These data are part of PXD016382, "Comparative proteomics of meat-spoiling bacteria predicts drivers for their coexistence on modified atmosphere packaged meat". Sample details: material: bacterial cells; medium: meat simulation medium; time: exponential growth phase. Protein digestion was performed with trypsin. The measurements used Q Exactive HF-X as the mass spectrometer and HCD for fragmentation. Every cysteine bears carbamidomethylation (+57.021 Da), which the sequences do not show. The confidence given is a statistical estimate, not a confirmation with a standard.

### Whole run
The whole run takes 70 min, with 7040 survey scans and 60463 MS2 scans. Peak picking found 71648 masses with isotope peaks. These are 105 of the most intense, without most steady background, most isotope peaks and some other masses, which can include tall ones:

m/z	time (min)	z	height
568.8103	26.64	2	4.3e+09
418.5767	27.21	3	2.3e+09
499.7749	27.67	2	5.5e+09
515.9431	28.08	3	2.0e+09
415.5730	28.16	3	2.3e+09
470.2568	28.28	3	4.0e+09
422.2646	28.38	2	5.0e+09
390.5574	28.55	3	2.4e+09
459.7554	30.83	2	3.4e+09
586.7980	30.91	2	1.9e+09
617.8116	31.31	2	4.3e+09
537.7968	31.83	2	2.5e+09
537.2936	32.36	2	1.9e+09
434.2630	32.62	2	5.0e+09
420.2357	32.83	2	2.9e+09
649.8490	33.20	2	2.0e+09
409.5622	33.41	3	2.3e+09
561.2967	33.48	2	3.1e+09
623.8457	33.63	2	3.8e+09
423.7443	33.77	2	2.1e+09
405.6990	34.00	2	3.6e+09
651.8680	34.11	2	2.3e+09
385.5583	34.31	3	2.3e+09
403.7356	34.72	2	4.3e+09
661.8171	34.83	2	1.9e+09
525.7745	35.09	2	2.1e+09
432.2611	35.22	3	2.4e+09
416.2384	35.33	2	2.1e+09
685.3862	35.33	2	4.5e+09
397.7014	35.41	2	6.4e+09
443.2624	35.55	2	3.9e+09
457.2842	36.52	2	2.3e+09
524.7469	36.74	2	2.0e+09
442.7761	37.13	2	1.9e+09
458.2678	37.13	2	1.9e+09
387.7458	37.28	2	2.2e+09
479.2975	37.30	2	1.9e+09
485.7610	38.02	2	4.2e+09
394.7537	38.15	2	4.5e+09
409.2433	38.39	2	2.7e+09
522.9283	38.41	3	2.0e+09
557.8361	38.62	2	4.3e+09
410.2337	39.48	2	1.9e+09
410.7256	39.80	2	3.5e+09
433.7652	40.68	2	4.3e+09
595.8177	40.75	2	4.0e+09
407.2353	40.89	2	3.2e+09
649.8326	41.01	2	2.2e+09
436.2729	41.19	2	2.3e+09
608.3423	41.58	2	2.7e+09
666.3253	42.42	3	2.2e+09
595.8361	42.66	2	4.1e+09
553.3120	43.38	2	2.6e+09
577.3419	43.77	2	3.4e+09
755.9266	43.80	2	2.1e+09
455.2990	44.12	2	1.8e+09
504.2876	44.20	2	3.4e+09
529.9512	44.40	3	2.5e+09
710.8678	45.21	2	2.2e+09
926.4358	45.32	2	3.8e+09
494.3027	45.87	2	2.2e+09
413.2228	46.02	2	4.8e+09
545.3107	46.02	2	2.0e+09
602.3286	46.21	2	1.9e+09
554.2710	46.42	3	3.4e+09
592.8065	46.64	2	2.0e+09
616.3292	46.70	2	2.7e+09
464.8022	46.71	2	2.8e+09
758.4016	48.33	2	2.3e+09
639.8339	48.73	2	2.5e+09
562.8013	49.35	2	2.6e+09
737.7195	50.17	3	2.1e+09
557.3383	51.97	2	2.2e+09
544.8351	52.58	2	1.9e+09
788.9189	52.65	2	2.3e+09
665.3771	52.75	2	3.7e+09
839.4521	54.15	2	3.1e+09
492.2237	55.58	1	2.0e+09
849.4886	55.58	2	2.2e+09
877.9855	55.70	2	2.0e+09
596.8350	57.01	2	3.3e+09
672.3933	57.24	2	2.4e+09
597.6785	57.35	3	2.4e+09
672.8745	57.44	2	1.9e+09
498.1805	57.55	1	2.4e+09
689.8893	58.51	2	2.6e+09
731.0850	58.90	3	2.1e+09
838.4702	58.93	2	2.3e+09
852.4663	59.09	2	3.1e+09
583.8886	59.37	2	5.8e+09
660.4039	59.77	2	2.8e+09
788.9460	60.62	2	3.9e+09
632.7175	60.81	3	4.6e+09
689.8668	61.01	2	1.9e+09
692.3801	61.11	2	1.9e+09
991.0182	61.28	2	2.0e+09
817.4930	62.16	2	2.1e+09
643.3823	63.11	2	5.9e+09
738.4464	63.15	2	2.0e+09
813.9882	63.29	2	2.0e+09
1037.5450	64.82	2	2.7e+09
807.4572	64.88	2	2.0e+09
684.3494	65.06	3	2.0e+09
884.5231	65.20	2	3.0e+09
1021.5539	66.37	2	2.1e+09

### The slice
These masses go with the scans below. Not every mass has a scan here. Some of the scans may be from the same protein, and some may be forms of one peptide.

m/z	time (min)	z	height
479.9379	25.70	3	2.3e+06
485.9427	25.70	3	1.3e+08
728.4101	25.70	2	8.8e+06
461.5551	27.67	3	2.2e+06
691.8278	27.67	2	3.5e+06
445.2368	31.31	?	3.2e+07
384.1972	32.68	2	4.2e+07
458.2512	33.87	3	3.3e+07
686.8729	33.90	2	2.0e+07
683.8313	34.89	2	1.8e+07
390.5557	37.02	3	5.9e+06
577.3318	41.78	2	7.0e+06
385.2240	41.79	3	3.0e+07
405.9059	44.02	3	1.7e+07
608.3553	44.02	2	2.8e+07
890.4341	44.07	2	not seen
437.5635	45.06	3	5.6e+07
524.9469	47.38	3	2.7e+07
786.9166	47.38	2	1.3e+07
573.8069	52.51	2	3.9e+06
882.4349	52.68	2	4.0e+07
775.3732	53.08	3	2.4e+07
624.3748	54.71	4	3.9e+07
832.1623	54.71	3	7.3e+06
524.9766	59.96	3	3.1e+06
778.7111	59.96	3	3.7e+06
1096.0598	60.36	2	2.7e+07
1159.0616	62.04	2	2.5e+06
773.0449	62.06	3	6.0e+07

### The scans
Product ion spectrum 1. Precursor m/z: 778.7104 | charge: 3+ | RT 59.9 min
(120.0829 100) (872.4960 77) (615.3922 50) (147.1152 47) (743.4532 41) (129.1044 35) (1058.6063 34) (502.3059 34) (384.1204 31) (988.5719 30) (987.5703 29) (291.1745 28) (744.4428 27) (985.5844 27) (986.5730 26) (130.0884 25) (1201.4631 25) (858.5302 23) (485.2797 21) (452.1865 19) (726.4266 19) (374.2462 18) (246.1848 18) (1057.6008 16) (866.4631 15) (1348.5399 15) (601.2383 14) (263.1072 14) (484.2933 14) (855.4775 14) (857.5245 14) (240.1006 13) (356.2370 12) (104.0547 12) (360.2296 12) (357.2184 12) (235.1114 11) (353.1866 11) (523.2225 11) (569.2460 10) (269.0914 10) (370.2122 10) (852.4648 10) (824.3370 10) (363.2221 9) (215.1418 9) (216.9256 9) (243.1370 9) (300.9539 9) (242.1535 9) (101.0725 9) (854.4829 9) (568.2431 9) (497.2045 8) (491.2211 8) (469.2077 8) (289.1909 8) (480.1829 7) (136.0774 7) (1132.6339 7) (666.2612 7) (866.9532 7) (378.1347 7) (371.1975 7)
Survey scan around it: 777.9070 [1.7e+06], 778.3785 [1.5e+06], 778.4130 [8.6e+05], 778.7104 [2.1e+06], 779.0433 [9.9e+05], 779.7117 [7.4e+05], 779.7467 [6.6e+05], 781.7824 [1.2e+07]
First choice: MKDNSM(+15.99)TFDDFLEQLQQVK with an M+1 precursor
Reliability: toss-up
Alternative assignments: M(+15.99)KDNSMTFDDFLEQLQQVK with an M+1 precursor - toss-up
Too few site-determining ions to place the modification firmly.
Marked peaks (best match):
imm. Q 101.0725
imm. M 104.0547
imm. F 120.0829
y1-H2O 129.1044
y1-NH3 130.0884
y1 147.1152
LE-CO internal 215.1418
FD-CO internal 235.1114
QL internal 242.1535
LE internal 243.1370
y2 246.1848
FD internal 263.1072
LEQ-H2O internal 353.1866
y3-H2O 356.2370
y3-NH3 357.2184
QLQ internal 370.2122
LEQ internal 371.1975
y3 374.2462
FDD internal 378.1347
y8-H2O++ 484.2933
y4-NH3 485.2797
DDFL internal 491.2211
y4 502.3059
b10++ 601.2383
y5 615.3922
b11-NH3++ 666.2612
y6-NH3 726.4266
y6 743.4532
b7 824.3370
y7-H2O 854.4829
y7-NH3 855.4775
y7 872.4960
y8 985.5844
b10 1201.4631
b11 1348.5399

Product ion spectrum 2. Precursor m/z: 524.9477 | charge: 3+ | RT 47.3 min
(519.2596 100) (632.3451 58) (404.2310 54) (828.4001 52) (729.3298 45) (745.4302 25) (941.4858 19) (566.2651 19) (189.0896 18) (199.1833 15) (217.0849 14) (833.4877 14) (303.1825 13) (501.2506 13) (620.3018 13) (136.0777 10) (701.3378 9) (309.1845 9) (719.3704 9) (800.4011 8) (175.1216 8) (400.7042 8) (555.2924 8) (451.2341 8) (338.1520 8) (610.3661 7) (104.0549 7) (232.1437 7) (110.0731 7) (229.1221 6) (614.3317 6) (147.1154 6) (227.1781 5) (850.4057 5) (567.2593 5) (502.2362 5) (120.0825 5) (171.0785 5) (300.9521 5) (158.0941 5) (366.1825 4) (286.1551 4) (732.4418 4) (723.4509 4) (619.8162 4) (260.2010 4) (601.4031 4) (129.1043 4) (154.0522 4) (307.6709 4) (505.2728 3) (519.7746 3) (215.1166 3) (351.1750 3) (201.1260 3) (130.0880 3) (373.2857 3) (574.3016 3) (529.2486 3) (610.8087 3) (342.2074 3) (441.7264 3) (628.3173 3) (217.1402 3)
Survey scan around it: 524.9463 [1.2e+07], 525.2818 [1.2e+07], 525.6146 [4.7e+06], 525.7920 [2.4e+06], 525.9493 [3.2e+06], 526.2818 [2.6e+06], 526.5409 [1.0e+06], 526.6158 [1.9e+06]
First choice: AEHLDYVLIDTAGR
Reliability: near certain
Marked peaks:
imm. H 110.0731
imm. Y 136.0777
y1-NH3 158.0941
y1 175.1216
DT-CO internal 189.0896
LI-CO internal 199.1833
LD-CO internal 201.1260
y2-NH3 215.1166
DT internal 217.0849
LI internal 227.1781
LD internal 229.1221
y2 232.1437
y3-NH3 286.1551
y3 303.1825
y6-H2O++ 307.6709
b3 338.1520
LID internal 342.2074
HLD internal 366.1825
y4 404.2310
b4 451.2341
y5-H2O 501.2506
y5-NH3 502.2362
y5 519.2596
HLDY internal 529.2486
b5 566.2651
y6-H2O 614.3317
y6 632.3451
a6 701.3378
b6 729.3298
y7 745.4302
a7 800.4011
b7 828.4001
b8 941.4858

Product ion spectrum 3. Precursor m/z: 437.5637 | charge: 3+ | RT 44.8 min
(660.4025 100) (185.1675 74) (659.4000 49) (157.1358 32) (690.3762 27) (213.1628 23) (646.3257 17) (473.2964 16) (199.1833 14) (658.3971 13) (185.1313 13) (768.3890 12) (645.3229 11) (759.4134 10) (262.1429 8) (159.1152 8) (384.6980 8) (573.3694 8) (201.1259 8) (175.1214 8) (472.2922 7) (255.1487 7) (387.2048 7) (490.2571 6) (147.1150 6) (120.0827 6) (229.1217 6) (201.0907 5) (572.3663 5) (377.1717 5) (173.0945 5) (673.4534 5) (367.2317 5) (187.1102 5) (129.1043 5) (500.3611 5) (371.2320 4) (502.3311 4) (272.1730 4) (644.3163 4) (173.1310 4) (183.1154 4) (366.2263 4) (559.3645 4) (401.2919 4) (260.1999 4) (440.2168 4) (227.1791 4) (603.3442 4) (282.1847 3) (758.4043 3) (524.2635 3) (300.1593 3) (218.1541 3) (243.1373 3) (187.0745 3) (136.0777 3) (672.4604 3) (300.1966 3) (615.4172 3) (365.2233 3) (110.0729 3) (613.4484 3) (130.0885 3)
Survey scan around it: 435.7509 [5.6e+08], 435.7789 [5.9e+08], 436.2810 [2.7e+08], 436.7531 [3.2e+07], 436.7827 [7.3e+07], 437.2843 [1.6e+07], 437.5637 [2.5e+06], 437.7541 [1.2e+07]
First choice: LDALEPFHPDR with an M+1 precursor
Reliability: likely
Marked peaks:
imm. H 110.0729
imm. F 120.0827
y1 175.1214
a2 201.1259
b2 229.1217
b3 300.1593
y6++ 384.6980
y3 387.2048
y7-H2O++ 440.2168
y4 524.2635
y6 768.3890

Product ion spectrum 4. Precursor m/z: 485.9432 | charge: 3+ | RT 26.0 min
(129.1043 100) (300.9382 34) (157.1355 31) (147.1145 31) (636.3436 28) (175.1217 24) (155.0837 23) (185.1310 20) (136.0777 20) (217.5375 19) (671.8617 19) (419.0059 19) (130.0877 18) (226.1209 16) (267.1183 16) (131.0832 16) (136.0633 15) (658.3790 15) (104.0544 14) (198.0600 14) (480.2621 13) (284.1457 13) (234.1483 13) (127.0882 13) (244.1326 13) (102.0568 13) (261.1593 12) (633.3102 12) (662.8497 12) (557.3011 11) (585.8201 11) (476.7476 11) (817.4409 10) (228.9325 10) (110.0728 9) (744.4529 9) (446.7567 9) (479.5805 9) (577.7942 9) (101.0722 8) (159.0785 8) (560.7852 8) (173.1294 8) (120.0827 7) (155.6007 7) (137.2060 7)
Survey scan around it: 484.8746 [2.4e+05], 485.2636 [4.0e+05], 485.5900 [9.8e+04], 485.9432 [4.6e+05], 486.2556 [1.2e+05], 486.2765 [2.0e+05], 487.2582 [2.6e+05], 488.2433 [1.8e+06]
First choice: IATGSGRPVQEVNK
Reliability: very likely
Marked peaks:
imm. Q 101.0722
imm. E 102.0568
y1-H2O 129.1043
y1-NH3 130.0877
y2++ 131.0832
y1 147.1145
a2 157.1355
b2 185.1310
y2-NH3 244.1326
y2 261.1593
parent-NH3+++ 480.2621
y10++ 557.3011
y11++ 585.8201
y12++ 636.3436
y13-H2O++ 662.8497
y13++ 671.8617

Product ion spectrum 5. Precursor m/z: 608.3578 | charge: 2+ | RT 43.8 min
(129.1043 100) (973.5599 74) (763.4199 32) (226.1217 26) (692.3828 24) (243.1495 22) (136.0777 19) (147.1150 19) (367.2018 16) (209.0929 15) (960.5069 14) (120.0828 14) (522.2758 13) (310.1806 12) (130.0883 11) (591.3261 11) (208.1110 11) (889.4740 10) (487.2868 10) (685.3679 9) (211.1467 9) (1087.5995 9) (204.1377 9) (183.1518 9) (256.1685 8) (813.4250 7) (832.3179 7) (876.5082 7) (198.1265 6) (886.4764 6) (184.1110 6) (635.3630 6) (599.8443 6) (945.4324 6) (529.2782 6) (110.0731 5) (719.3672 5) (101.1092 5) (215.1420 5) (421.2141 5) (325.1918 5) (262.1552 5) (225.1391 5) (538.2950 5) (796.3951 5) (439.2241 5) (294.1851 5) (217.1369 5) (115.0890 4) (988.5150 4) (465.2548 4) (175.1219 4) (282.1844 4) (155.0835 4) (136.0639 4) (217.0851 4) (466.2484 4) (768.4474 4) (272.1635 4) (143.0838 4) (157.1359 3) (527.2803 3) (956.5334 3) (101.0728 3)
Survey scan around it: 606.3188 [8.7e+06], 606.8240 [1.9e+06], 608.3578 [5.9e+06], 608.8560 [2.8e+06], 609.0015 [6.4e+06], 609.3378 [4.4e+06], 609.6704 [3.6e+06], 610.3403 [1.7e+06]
First choice: KNPLAGLGGNFK
Reliability: near certain
Marked peaks:
a1 101.1092
imm. F 120.0828
y1-H2O 129.1043
y1-NH3 130.0883
y1 147.1150
PL-CO internal 183.1518
PL internal 211.1467
b2-H2O 225.1391
b2-NH3 226.1217
b2 243.1495
PLA internal 282.1844
y2 294.1851
NPL internal 325.1918
y4 465.2548
y10++ 487.2868
y5 522.2758
parent-NH3++ 599.8443
y6 635.3630
y7 692.3828
y8 763.4199
y9 876.5082
y10-NH3 956.5334
y10 973.5599
y11 1087.5995
Further peaks fit a co-eluting peptide: NKKPVGSGPFQFVEYK (3+, m/z 609.00): y2 310.1806, y3 439.2241, y4 538.2950, y5 685.3679, b8 768.4474, y6 813.4250

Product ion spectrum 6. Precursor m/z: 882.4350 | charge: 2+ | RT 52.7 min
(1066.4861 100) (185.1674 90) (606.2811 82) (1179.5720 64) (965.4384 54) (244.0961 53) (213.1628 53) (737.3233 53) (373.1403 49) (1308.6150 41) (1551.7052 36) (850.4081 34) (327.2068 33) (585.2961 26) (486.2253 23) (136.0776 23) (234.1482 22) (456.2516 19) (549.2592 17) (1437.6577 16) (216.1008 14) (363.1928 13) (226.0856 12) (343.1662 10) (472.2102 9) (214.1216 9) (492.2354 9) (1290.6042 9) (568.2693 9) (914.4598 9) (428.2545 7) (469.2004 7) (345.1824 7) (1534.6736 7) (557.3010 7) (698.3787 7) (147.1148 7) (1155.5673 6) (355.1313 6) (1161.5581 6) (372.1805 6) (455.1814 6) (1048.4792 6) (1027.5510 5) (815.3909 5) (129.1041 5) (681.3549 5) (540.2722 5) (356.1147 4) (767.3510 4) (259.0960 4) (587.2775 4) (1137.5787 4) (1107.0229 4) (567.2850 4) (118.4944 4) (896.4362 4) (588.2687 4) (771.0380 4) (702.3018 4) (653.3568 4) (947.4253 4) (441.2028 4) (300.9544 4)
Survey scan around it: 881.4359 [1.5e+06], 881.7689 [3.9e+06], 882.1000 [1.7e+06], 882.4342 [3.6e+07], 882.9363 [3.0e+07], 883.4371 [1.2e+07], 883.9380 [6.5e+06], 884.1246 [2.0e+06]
First choice: IVNEELTDLMGGEESK
Reliability: near certain
Marked peaks:
y1-H2O 129.1041
y1 147.1148
a2 185.1674
b2 213.1628
VN internal 214.1216
NE-CO internal 216.1008
NE-H2O internal 226.0856
y2 234.1482
NE internal 244.0961
EE internal 259.0960
b3 327.2068
VNE internal 343.1662
y3-H2O 345.1824
NEE-H2O internal 355.1313
y3 363.1928
EEL internal 372.1805
NEE internal 373.1403
a4 428.2545
b4 456.2516
VNEE internal 472.2102
NEEL internal 486.2253
y4 492.2354
y5 549.2592
a5 557.3010
b5-H2O 567.2850
b5-NH3 568.2693
b5 585.2961
y6-H2O 588.2687
y6 606.2811
b6-NH3 681.3549
b6 698.3787
y7 737.3233
y14-H2O++ 767.3510
y8 850.4081
b8 914.4598
y9-H2O 947.4253
y9 965.4384
b9 1027.5510
y10-H2O 1048.4792
y10 1066.4861
y11-H2O 1161.5581
y11 1179.5720
y12-H2O 1290.6042
y12 1308.6150
y13 1437.6577
y14-NH3 1534.6736
y14 1551.7052

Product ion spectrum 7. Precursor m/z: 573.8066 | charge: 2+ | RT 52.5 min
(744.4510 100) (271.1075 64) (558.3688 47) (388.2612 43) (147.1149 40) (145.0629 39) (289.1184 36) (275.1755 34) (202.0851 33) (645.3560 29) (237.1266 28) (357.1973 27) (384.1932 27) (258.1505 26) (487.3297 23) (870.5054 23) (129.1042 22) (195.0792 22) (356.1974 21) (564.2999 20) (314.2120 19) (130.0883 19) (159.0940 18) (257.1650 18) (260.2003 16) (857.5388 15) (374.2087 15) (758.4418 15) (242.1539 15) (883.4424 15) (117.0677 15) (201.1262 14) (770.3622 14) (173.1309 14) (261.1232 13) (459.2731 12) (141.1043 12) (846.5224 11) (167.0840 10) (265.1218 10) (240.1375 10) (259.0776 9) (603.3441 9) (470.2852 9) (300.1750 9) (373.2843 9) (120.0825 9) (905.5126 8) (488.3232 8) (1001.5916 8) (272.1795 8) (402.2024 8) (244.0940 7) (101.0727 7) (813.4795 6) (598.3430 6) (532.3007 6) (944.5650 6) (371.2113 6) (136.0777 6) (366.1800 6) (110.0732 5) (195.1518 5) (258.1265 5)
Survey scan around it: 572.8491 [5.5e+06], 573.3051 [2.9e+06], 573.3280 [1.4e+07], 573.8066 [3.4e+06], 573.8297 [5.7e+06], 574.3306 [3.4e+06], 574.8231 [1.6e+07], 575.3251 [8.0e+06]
First choice: QM(+15.99)GPLDDLLK with an M+1 precursor
Reliability: very likely
Marked peaks:
a1 101.0727
y1-H2O 129.1042
y1-NH3 130.0883
y1 147.1149
b2-NH3 259.0776
y2 260.2003
b4-CH4SO 366.1800
y3 373.2843
parent-H2O++ 564.2999
y5 603.3441
y7 813.4795
y8 870.5054

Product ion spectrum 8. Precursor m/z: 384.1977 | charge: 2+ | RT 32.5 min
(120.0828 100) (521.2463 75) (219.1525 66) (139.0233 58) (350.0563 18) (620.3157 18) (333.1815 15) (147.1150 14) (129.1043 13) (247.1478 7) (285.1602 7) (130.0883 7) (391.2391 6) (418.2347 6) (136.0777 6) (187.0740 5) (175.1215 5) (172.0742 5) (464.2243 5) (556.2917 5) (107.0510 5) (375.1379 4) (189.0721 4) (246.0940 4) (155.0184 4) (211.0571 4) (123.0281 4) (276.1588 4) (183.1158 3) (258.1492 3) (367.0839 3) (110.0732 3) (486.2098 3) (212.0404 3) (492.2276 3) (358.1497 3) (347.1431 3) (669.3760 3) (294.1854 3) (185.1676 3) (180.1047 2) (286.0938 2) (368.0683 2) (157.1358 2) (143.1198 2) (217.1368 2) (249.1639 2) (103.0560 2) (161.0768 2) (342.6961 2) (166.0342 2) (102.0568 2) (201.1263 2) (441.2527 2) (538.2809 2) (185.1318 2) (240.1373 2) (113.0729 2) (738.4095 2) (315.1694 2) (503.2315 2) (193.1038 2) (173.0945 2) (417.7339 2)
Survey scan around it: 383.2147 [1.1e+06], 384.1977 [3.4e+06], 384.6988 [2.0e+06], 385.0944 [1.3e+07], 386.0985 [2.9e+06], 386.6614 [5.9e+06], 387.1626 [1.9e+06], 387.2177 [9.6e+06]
First choice: FVGMGEK
Reliability: near certain
Marked peaks:
imm. E 102.0568
imm. F 120.0828
y1-H2O 129.1043
y1-NH3 130.0883
y1 147.1150
GM-CO internal 161.0768
GE internal 187.0740
GM internal 189.0721
a2 219.1525
GMG internal 246.0940
b2 247.1478
y2-H2O 258.1492
y2 276.1588
y3-H2O 315.1694
y3 333.1815
GMGE internal 375.1379
y4 464.2243
y5-H2O 503.2315
y5 521.2463
y6 620.3157

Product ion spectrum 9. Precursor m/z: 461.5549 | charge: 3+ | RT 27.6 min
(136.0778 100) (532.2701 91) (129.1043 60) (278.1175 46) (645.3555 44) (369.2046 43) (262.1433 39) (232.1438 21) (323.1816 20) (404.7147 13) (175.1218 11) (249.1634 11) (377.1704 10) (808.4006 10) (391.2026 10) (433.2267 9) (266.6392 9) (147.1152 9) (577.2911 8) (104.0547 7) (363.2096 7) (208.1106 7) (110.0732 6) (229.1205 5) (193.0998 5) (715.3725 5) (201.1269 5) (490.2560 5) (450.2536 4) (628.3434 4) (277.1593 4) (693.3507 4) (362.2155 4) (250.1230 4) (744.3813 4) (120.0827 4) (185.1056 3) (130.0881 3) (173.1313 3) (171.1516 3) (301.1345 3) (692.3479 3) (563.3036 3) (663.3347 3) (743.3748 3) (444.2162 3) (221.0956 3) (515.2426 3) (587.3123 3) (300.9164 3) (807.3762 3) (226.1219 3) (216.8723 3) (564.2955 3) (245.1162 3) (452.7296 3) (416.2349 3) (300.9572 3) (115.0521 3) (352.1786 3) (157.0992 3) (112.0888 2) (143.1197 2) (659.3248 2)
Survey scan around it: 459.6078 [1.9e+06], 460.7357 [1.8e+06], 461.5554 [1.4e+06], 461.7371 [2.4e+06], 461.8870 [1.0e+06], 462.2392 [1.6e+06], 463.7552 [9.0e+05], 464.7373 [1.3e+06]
First choice: MKGVENM(+15.99)SIDDK
Reliability: near certain
Marked peaks:
imm. M 104.0547
y1-H2O 129.1043
y1-NH3 130.0881
y1 147.1152
y2-NH3 245.1162
y2 262.1433
y3 377.1704
b4 416.2349
y4 490.2560
y5 577.2911
b6 659.3248
Further peaks fit a co-eluting peptide: GGYLYHGR (2+, m/z 461.74): b2 115.0521, y1 175.1218, y2 232.1438, b3 278.1175, y3 369.2046, b4 391.2026, y4 532.2701, y5 645.3555

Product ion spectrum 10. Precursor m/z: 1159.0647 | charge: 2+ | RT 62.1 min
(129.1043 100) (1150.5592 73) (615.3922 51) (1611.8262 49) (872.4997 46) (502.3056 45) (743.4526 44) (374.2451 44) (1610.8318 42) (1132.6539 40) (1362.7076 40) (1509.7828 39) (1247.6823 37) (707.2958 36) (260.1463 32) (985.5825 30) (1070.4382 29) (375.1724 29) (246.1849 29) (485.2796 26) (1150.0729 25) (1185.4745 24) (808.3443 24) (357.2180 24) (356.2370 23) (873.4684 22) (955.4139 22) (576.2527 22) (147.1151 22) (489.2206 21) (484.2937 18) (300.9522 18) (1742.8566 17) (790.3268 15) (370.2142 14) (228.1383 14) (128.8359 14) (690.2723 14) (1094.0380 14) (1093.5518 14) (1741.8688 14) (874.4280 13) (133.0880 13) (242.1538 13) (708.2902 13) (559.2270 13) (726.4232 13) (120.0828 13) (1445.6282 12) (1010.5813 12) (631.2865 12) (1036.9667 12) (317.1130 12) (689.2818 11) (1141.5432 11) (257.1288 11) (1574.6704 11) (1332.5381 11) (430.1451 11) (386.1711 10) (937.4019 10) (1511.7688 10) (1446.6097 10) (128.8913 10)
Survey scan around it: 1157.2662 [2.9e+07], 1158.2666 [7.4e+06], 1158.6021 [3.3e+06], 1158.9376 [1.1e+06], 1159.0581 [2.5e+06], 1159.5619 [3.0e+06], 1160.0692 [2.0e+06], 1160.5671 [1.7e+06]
First choice: MKDNSMTFDDFLEQLQQVK
Reliability: near certain
Marked peaks:
imm. F 120.0828
y1-H2O 129.1043
y1 147.1151
QV internal 228.1383
QL internal 242.1538
y2 246.1849
QQ internal 257.1288
b2 260.1463
DNS internal 317.1130
y3-H2O 356.2370
y3-NH3 357.2180
QLQ internal 370.2142
y3 374.2451
b3 375.1724
y4-H2O 484.2937
y4-NH3 485.2796
b4 489.2206
y4 502.3056
b5-NH3 559.2270
b5 576.2527
y5 615.3922
b6-H2O 689.2818
b6-NH3 690.2723
b6 707.2958
y6-NH3 726.4232
y6 743.4526
b7-H2O 790.3268
b7 808.3443
y7 872.4997
b8-H2O 937.4019
b8 955.4139
y8 985.5825
b9 1070.4382
y9 1132.6539
parent-NH3++ 1150.5592
b10 1185.4745
y10 1247.6823
b11 1332.5381
y11 1362.7076
b12 1445.6282
y12 1509.7828
b13 1574.6704
y13 1610.8318
y13 isotope 1611.8262
y14 1741.8688

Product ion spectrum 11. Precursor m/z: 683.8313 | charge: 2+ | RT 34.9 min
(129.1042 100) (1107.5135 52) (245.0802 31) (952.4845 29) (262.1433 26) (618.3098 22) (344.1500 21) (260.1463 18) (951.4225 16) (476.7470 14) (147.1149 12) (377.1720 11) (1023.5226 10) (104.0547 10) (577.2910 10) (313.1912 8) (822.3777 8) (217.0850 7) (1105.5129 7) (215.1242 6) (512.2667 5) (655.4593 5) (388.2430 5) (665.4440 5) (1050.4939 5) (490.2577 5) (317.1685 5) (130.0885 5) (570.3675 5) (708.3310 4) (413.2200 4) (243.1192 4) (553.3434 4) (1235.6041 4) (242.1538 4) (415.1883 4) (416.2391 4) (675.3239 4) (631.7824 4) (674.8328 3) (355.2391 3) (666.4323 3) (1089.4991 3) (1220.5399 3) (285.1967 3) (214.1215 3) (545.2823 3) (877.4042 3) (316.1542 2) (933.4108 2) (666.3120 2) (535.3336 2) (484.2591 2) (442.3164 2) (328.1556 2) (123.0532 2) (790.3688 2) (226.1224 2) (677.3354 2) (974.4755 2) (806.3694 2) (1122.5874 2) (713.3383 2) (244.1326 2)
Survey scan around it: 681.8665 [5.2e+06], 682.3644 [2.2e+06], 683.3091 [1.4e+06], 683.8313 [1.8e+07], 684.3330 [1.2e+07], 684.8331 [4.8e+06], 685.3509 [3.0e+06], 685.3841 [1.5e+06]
Compared with scan 9, the neutral mass is about 15.99 Da lighter. Shared peaks include that scan's b4, y1, y2, y3, y4 and y5.
First choice: MKGVENMSIDDK
Reliability: near certain
Marked peaks:
imm. M 104.0547
y1-H2O 129.1042
y1-NH3 130.0885
y1 147.1149
b2-NH3 243.1192
y2-H2O 244.1326
b2 260.1463
y2 262.1433
KGV internal 285.1967
SID internal 316.1542
b3 317.1685
y3 377.1720
a4 388.2430
b4 416.2391
y4 490.2577
b5 545.2823
y5 577.2910
y11++ 618.3098
y6 708.3310
b7 790.3688
y7 822.3777
b8 877.4042
y8-H2O 933.4108
y8 951.4225
y9 1050.4939
y10-H2O 1089.4991
b10 1105.5129
y10 1107.5135
b11 1220.5399
y11 1235.6041
Further peaks fit a co-eluting peptide: DEVAPEELAHEK (2+, m/z 683.84): b2 245.0802, b3 344.1500, y3 413.2200, b4 415.1883, y4 484.2591, y8 952.4845, y9 1023.5226, y10 1122.5874

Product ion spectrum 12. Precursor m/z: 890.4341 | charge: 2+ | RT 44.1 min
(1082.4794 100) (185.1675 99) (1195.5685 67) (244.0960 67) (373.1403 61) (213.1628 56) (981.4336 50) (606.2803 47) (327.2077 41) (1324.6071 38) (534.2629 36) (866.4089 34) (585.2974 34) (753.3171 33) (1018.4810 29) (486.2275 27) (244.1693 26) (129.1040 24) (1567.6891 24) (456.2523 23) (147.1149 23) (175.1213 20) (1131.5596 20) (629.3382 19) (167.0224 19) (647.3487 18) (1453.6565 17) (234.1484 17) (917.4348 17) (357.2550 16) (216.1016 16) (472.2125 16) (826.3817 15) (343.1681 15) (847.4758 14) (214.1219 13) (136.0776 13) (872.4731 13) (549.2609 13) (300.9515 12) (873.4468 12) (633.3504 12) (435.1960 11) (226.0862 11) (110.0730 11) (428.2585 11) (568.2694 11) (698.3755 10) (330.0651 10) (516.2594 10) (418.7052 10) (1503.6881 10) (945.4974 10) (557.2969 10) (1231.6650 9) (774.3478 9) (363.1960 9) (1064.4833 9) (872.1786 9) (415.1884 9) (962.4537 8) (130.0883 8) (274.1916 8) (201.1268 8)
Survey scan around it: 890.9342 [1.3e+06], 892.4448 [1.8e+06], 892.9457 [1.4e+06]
Compared with scan 6, the neutral mass is about 16.00 Da heavier. Shared peaks include that scan's b4, b5, b6, y1, y2, y3, y5 and y6. Shifted by that mass: scan 6's y7 to 753.3171, y8 to 866.4089, y9 to 981.4336, y10 to 1082.4794, y11 to 1195.5685.
First choice: IVNEELTDLM(+15.99)GGEESK
Reliability: near certain
Marked peaks:
y1-H2O 129.1040
y1-NH3 130.0883
y1 147.1149
a2 185.1675
b2 213.1628
VN internal 214.1219
NE-CO internal 216.1016
NE-H2O internal 226.0862
y2 234.1484
NE internal 244.0960
b3 327.2077
VNE internal 343.1681
y3 363.1960
NEE internal 373.1403
a4 428.2585
b4 456.2523
VNEE internal 472.2125
NEEL internal 486.2275
y5 549.2609
a5 557.2969
b5-NH3 568.2694
b5 585.2974
y6 606.2803
b6 698.3755
y7 753.3171
y8 866.4089
y9-CH4SO 917.4348
y9 981.4336
y10-CH4SO 1018.4810
y10-H2O 1064.4833
y10 1082.4794
y11 1195.5685
y12 1324.6071
y13 1453.6565
y14 1567.6891

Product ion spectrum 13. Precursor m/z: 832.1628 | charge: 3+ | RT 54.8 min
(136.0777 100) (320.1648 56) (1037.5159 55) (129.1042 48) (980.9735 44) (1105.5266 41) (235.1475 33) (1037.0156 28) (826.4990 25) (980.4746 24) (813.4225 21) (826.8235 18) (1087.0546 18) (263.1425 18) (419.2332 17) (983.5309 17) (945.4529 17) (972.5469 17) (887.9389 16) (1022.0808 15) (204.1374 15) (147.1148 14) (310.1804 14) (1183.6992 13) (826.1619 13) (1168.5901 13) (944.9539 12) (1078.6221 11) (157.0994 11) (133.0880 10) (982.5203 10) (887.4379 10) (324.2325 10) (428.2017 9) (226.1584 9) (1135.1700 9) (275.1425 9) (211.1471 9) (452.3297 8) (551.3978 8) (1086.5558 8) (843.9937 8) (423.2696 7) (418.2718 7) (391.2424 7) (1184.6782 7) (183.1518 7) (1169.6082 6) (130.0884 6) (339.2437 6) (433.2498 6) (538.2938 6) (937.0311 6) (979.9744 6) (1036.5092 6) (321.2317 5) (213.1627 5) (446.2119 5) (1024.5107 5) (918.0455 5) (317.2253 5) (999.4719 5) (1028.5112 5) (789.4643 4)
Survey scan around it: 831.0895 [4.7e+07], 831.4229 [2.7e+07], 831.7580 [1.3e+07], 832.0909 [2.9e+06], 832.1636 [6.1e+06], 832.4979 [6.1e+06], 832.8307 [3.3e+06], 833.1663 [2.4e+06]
First choice: KPLLVAADVYRPAAIQQLETLGK
Reliability: near certain
Marked peaks:
y1-H2O 129.1042
y1-NH3 130.0884
imm. Y 136.0777
y1 147.1148
y2 204.1374
b2 226.1584
y3 317.2253
b3-H2O 321.2317
PLL internal 324.2325
b3 339.2437
y4 418.2718
b4 452.3297
b5 551.3978
y22+++ 789.4643
parent-H2O+++ 826.1619
parent-H2O+++ isotope 826.4990
y15++ 843.9937
b17++ 918.0455
y17++ 937.0311
y18++ 972.5469
y19++ 1022.0808
y20++ 1078.6221
y21++ 1135.1700
y22++ 1183.6992

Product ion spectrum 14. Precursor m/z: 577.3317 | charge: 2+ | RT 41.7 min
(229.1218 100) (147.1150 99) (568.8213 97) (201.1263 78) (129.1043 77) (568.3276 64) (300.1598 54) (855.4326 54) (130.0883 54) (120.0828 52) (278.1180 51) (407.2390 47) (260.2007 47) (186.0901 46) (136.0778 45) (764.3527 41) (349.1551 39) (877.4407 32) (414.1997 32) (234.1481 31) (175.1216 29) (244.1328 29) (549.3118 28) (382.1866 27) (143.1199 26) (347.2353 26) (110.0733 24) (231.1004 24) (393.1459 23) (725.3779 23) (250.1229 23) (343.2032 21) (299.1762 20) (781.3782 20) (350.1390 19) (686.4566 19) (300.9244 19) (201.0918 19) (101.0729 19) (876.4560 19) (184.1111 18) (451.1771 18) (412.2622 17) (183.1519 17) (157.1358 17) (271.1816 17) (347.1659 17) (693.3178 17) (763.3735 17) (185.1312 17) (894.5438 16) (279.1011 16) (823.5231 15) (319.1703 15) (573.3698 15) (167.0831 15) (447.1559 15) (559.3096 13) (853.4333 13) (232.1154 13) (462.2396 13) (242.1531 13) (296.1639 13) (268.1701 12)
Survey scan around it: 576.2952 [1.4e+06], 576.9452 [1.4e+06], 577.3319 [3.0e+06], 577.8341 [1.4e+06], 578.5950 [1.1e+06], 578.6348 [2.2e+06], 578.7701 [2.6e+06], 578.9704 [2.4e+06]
First choice: QMAHIEAIIK
Reliability: near certain
Marked peaks:
a1 101.0729
imm. H 110.0733
y1-H2O 129.1043
y1-NH3 130.0883
y1 147.1150
a2 232.1154
y2 260.2007
b7-H2O++ 382.1866
y7++ 412.2622
parent-H2O++ 568.3276
parent-NH3++ 568.8213
y5 573.3698
y6 686.4566
b6-NH3 693.3178
b7-H2O 763.3735
b7-NH3 764.3527
b7 781.3782
y7 823.5231
b8-H2O 876.4560
b8-NH3 877.4407

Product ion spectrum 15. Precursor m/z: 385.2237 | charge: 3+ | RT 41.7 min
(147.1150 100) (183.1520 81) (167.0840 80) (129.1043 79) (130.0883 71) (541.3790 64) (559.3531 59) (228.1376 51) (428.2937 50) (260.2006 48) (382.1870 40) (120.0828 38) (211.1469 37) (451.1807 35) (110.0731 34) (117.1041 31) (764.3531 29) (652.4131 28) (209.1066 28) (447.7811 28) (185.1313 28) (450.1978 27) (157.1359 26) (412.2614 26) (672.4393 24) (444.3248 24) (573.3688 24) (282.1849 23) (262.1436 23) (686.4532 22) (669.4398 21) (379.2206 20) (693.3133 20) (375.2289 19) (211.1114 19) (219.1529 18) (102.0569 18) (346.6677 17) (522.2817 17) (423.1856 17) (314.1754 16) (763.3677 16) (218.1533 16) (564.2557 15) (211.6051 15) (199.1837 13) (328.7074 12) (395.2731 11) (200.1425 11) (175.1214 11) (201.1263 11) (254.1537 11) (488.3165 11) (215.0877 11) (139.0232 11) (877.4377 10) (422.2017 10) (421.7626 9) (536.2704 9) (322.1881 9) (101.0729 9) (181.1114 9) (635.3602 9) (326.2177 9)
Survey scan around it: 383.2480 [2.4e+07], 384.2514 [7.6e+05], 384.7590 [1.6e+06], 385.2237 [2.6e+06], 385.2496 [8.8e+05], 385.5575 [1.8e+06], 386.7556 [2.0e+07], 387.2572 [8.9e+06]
The same neutral mass as scan 14, at another charge and at about the same time. Shared peaks include scan 14's y1, y2, y5, y6 and y7++.
First choice: QMAHIEAIIK
Reliability: near certain
Marked peaks:
a1 101.0729
imm. E 102.0569
imm. H 110.0731
y1-H2O 129.1043
y1-NH3 130.0883
y1 147.1150
y2 260.2006
IEA internal 314.1754
b6-H2O++ 346.6677
parent-H2O+++ 379.2206
b7-H2O++ 382.1870
y7++ 412.2614
y4 444.3248
y8++ 447.7811
b4-H2O 450.1978
b4-NH3 451.1807
y5 573.3688
y6 686.4532
b6-NH3 693.3133
b7-H2O 763.3677
b7-NH3 764.3531
b8-NH3 877.4377

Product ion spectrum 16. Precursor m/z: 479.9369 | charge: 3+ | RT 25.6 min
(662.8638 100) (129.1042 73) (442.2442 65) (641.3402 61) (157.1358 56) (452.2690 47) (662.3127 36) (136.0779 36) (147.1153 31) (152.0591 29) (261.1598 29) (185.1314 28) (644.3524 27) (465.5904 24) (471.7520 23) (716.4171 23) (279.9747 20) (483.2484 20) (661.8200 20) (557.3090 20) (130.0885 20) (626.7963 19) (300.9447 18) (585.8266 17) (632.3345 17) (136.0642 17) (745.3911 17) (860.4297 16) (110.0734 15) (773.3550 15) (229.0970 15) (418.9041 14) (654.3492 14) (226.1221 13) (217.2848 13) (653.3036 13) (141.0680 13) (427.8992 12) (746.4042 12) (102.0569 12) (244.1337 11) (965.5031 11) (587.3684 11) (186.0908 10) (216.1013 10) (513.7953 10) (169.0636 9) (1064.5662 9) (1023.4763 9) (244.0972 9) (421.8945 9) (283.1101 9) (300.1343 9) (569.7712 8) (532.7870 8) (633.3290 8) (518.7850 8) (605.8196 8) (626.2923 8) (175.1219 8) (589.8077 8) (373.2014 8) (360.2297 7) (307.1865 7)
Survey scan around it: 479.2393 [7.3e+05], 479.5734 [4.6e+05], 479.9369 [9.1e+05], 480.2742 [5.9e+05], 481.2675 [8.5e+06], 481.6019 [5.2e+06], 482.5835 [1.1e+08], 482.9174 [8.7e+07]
Against scan 4, this peptide measures about 18.02 Da lighter. The peaks in common include that scan's b2, y1, y2, y10++ and y11++. Moved by the same mass, divided by the ion's charge: that scan's y13++ to 662.8638.
First choice: IAT(-18.01)GSGRPVQEVNK
Reliability: very likely
Marked peaks:
imm. E 102.0569
y1-H2O 129.1042
y1-NH3 130.0885
y1 147.1153
a2 157.1358
b2 185.1314
y2-NH3 244.1337
y2 261.1598
y3 360.2297
y13+++ 442.2442
y9++ 513.7953
y10++ 557.3090
y11++ 585.8266
y13-NH3++ 654.3492
y13++ 662.8638

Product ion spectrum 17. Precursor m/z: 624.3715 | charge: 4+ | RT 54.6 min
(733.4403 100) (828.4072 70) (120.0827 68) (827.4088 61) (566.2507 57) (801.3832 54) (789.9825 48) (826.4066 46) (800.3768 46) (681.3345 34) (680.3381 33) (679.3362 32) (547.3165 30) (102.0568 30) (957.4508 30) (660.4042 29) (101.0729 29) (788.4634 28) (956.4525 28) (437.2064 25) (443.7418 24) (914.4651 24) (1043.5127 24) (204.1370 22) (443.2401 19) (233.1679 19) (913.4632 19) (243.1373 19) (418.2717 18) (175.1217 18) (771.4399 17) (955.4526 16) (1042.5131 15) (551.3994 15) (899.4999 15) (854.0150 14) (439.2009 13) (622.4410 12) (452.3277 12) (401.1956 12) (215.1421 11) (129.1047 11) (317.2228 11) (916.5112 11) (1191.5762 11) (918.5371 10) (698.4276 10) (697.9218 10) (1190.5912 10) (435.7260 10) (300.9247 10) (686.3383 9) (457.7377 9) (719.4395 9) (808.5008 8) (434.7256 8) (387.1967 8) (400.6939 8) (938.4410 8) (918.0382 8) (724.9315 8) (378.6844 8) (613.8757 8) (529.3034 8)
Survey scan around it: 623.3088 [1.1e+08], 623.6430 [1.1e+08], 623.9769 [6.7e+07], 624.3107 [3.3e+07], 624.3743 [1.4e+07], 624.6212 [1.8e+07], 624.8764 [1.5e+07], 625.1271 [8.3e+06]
Same neutral mass as scan 13, at another charge and at about the same time. Recurring here: scan 13's b4, b5, b17++, y2, y3 and y4.
First choice: KPLLVAADVYRPAAIQQLETLGK
Reliability: very likely
Marked peaks:
imm. Q 101.0729
imm. E 102.0568
y1-H2O 129.1047
y2 204.1370
y3 317.2228
y4 418.2717
b4 452.3277
y5-H2O 529.3034
y5 547.3165
b5 551.3994
b11++ 613.8757
b6 622.4410
y6 660.4042
b13++ 697.9218
b13++ isotope 698.4276
b14-NH3++ 724.9315
b14++ 733.4403
y7-NH3 771.4399
y7 788.4634
b15++ 789.9825
b8 808.5008
b16++ 854.0150
y8-NH3 899.4999
b17++ 918.0382
b17++ isotope 918.5371
Further peaks fit a co-eluting peptide: LTNHGYNIEFIEMMR (3+, m/z 623.31): y1 175.1217, b2 215.1421, y3 437.2064, y4 566.2507, y5 679.3362, b6 686.3383, b7 800.3768, y6 826.4066, b8 913.4632, y7 955.4526, b9 1042.5131

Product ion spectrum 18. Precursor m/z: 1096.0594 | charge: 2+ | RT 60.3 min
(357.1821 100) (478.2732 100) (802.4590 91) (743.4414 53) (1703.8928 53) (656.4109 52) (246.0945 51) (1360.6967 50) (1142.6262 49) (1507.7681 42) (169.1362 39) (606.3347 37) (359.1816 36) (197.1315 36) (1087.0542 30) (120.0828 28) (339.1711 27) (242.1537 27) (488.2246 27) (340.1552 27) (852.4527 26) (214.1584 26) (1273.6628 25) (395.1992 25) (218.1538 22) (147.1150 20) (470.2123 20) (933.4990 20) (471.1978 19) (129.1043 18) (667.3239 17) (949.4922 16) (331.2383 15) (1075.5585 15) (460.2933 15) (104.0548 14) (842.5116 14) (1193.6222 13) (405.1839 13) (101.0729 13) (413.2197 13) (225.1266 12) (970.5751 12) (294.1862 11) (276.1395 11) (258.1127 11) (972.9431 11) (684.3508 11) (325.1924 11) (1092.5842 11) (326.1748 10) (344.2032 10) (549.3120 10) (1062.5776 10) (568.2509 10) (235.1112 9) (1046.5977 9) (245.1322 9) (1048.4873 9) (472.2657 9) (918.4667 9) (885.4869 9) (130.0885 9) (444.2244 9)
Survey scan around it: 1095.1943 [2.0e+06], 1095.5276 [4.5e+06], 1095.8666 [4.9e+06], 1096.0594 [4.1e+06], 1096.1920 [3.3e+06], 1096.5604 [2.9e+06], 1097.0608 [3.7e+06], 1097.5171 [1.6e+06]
First choice: QLDMPVFSMGDQVSPVEIAK
Reliability: near certain
Marked peaks:
a1 101.0729
imm. M 104.0548
imm. F 120.0828
y1-H2O 129.1043
y1-NH3 130.0885
y1 147.1150
PV-CO internal 169.1362
PV internal 197.1315
a2 214.1584
y2 218.1538
b2-NH3 225.1266
FS internal 235.1112
b2 242.1537
PVE internal 326.1748
y3 331.2383
b3-H2O 339.1711
b3-NH3 340.1552
PVF internal 344.2032
b3 357.1821
b4-H2O 470.2123
b4-NH3 471.1978
b4 488.2246
b5-NH3 568.2509
y6 656.4109
b6-NH3 667.3239
b6 684.3508
y7 743.4414
y8 842.5116
y16++ 852.4527
y9 970.5751
parent-H2O++ 1087.0542
y11 1142.6262
y12 1273.6628
y13 1360.6967
y14 1507.7681
y16 1703.8928

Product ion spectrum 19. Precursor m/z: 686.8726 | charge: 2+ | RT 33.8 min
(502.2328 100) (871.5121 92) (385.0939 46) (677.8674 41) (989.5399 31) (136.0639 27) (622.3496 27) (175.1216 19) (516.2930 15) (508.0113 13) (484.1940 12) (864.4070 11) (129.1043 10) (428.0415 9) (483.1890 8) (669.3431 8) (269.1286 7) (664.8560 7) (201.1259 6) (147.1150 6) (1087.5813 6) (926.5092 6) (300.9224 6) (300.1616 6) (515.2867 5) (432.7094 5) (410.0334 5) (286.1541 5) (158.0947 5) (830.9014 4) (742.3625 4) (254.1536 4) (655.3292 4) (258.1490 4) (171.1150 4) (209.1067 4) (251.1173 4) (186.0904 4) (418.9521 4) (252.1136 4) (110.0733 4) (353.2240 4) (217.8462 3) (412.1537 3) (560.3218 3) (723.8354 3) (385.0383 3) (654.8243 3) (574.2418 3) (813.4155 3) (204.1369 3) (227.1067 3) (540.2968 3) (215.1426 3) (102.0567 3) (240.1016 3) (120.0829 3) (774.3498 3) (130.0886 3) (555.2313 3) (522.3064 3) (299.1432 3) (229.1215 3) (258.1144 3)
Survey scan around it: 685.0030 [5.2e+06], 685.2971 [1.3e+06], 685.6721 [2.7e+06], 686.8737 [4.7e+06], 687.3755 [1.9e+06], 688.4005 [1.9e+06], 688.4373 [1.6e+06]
First choice: ERTDPTLLNASR
Reliability: near certain
Marked peaks:
a1 102.0567
y1-NH3 158.0947
y1 175.1216
NA internal 186.0904
TL internal 215.1426
b2-NH3 269.1286
b2 286.1541
b4 502.2328
y5 560.3218
y11++ 622.3496
parent-H2O++ 677.8674
b7 813.4155
y8 871.5121
b8 926.5092
y10 1087.5813

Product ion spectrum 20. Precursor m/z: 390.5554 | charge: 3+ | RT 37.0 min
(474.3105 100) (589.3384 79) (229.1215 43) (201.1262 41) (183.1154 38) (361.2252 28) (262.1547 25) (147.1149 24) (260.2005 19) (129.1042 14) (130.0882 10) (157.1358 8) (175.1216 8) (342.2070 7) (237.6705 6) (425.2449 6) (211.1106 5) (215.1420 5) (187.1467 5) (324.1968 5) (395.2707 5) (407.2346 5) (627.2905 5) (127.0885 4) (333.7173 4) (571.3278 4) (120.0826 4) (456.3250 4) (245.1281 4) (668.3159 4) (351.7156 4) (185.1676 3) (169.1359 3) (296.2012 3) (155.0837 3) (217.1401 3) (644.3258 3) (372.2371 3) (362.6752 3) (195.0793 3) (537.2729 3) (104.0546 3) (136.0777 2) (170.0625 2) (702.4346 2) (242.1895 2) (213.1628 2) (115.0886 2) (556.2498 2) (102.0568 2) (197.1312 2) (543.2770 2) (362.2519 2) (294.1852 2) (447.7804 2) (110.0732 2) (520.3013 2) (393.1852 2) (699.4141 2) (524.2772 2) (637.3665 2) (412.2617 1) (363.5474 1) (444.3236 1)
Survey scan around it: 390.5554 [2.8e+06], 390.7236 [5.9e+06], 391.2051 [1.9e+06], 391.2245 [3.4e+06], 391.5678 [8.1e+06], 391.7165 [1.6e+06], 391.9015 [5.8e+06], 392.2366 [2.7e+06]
Compared with scan 15, the neutral mass is about 16.00 Da heavier. The peaks in common include that scan's y1, y2, y4, y7++ and y8++.
First choice: QM(+15.99)AHIEAIIK
Reliability: very likely
Marked peaks:
imm. E 102.0568
imm. M 104.0546
imm. H 110.0732
y1-H2O 129.1042
y1-NH3 130.0882
y1 147.1149
y3++ 187.1467
y2-H2O 242.1895
y2 260.2005
y7++ 412.2617
y4 444.3236
y8++ 447.7804

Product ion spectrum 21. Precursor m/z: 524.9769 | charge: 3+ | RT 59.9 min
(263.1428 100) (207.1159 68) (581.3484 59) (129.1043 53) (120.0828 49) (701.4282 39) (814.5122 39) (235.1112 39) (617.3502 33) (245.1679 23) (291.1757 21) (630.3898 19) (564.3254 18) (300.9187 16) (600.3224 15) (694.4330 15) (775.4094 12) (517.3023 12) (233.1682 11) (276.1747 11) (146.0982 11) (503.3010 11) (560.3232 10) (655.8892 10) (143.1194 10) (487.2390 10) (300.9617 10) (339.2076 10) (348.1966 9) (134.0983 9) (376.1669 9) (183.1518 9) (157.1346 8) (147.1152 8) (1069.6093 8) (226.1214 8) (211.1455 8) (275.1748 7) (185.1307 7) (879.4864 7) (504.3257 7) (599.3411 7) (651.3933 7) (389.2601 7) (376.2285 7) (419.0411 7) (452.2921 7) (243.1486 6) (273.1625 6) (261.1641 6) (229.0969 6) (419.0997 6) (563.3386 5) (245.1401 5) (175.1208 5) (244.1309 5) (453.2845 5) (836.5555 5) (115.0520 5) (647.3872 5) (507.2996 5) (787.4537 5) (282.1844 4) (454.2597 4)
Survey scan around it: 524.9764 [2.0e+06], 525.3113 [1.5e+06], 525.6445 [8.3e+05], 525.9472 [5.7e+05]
Compared with scan 5, the neutral mass is about 357.21 Da heavier. Recurring here: that scan's b2. Moved by the same mass: that scan's y1 to 504.3257 (y4 here), y2 to 651.3933 (y5 here), y5 to 879.4864 (y8 here).
First choice: KNPLAGLGGNFKLPF
Reliability: near certain
Marked peaks:
imm. F 120.0828
b2-NH3 226.1214
GGN internal 229.0969
b2 243.1486
y2 263.1428
PLA internal 282.1844
b6++ 291.1757
b7-NH3++ 339.2076
GGNF internal 376.1669
y3 376.2285
FKL internal 389.2601
PLAGL internal 452.2921
b4 453.2845
NFKL internal 503.3010
y4 504.3257
b5-NH3 507.2996
b6-H2O 563.3386
b6-NH3 564.3254
b6 581.3484
b12++ 599.3411
b13-NH3++ 647.3872
y5 651.3933
b13++ 655.8892
b7 694.4330
y8 879.4864

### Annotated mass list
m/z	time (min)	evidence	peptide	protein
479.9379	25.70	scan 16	IAT(-18.01)GSGRPVQEVNK	ffh
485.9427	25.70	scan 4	IATGSGRPVQEVNK	ffh
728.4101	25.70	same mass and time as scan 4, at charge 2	IATGSGRPVQEVNK	ffh
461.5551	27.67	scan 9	MKGVENM(+15.99)SIDDK	ffh
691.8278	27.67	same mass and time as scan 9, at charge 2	MKGVENM(+15.99)SIDDK	ffh
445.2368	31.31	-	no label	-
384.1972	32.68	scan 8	FVGMGEK	ffh
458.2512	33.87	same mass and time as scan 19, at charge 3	ERTDPTLLNASR	ffh
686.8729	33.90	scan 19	ERTDPTLLNASR	ffh
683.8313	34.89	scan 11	MKGVENMSIDDK	ffh
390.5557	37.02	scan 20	QM(+15.99)AHIEAIIK	ffh
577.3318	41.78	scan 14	QMAHIEAIIK	ffh
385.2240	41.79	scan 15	QMAHIEAIIK	ffh
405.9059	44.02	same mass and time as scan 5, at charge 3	KNPLAGLGGNFK	ffh
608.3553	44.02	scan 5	KNPLAGLGGNFK	ffh
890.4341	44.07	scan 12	IVNEELTDLM(+15.99)GGEESK	ffh
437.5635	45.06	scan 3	LDALEPFHPDR with an M+1 precursor (uncertain)	ffh, if the peptide is right
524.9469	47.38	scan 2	AEHLDYVLIDTAGR	ffh
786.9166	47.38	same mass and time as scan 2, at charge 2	AEHLDYVLIDTAGR	ffh
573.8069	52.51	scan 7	QM(+15.99)GPLDDLLK with an M+1 precursor	ffh
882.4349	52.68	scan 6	IVNEELTDLMGGEESK	ffh
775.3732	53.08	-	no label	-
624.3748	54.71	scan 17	KPLLVAADVYRPAAIQQLETLGK	ffh
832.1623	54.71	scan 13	KPLLVAADVYRPAAIQQLETLGK	ffh
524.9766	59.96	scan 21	KNPLAGLGGNFKLPF	ffh
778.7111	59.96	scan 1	MKDNSM(+15.99)TFDDFLEQLQQVK with an M+1 precursor (site uncertain)	ffh
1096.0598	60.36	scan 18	QLDMPVFSMGDQVSPVEIAK	ffh
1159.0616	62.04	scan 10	MKDNSMTFDDFLEQLQQVK	ffh
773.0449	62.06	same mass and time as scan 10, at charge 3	MKDNSMTFDDFLEQLQQVK	ffh

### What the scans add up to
- Scans 1, 2, 4, 5, 6, 7, 8, 9, 10, 11, 12, 13, 14, 15, 16, 17, 18, 19, 20 and 21: 13 peptides of Signal recognition particle protein (ffh, A0A1D2K7G6). These scans cover residues 78-93, 132-174, 182-195, 273-279, 324-352, 360-381, 387-398, 402-415 and 440-454 of its 454 residues. Scan 3 may belong here too.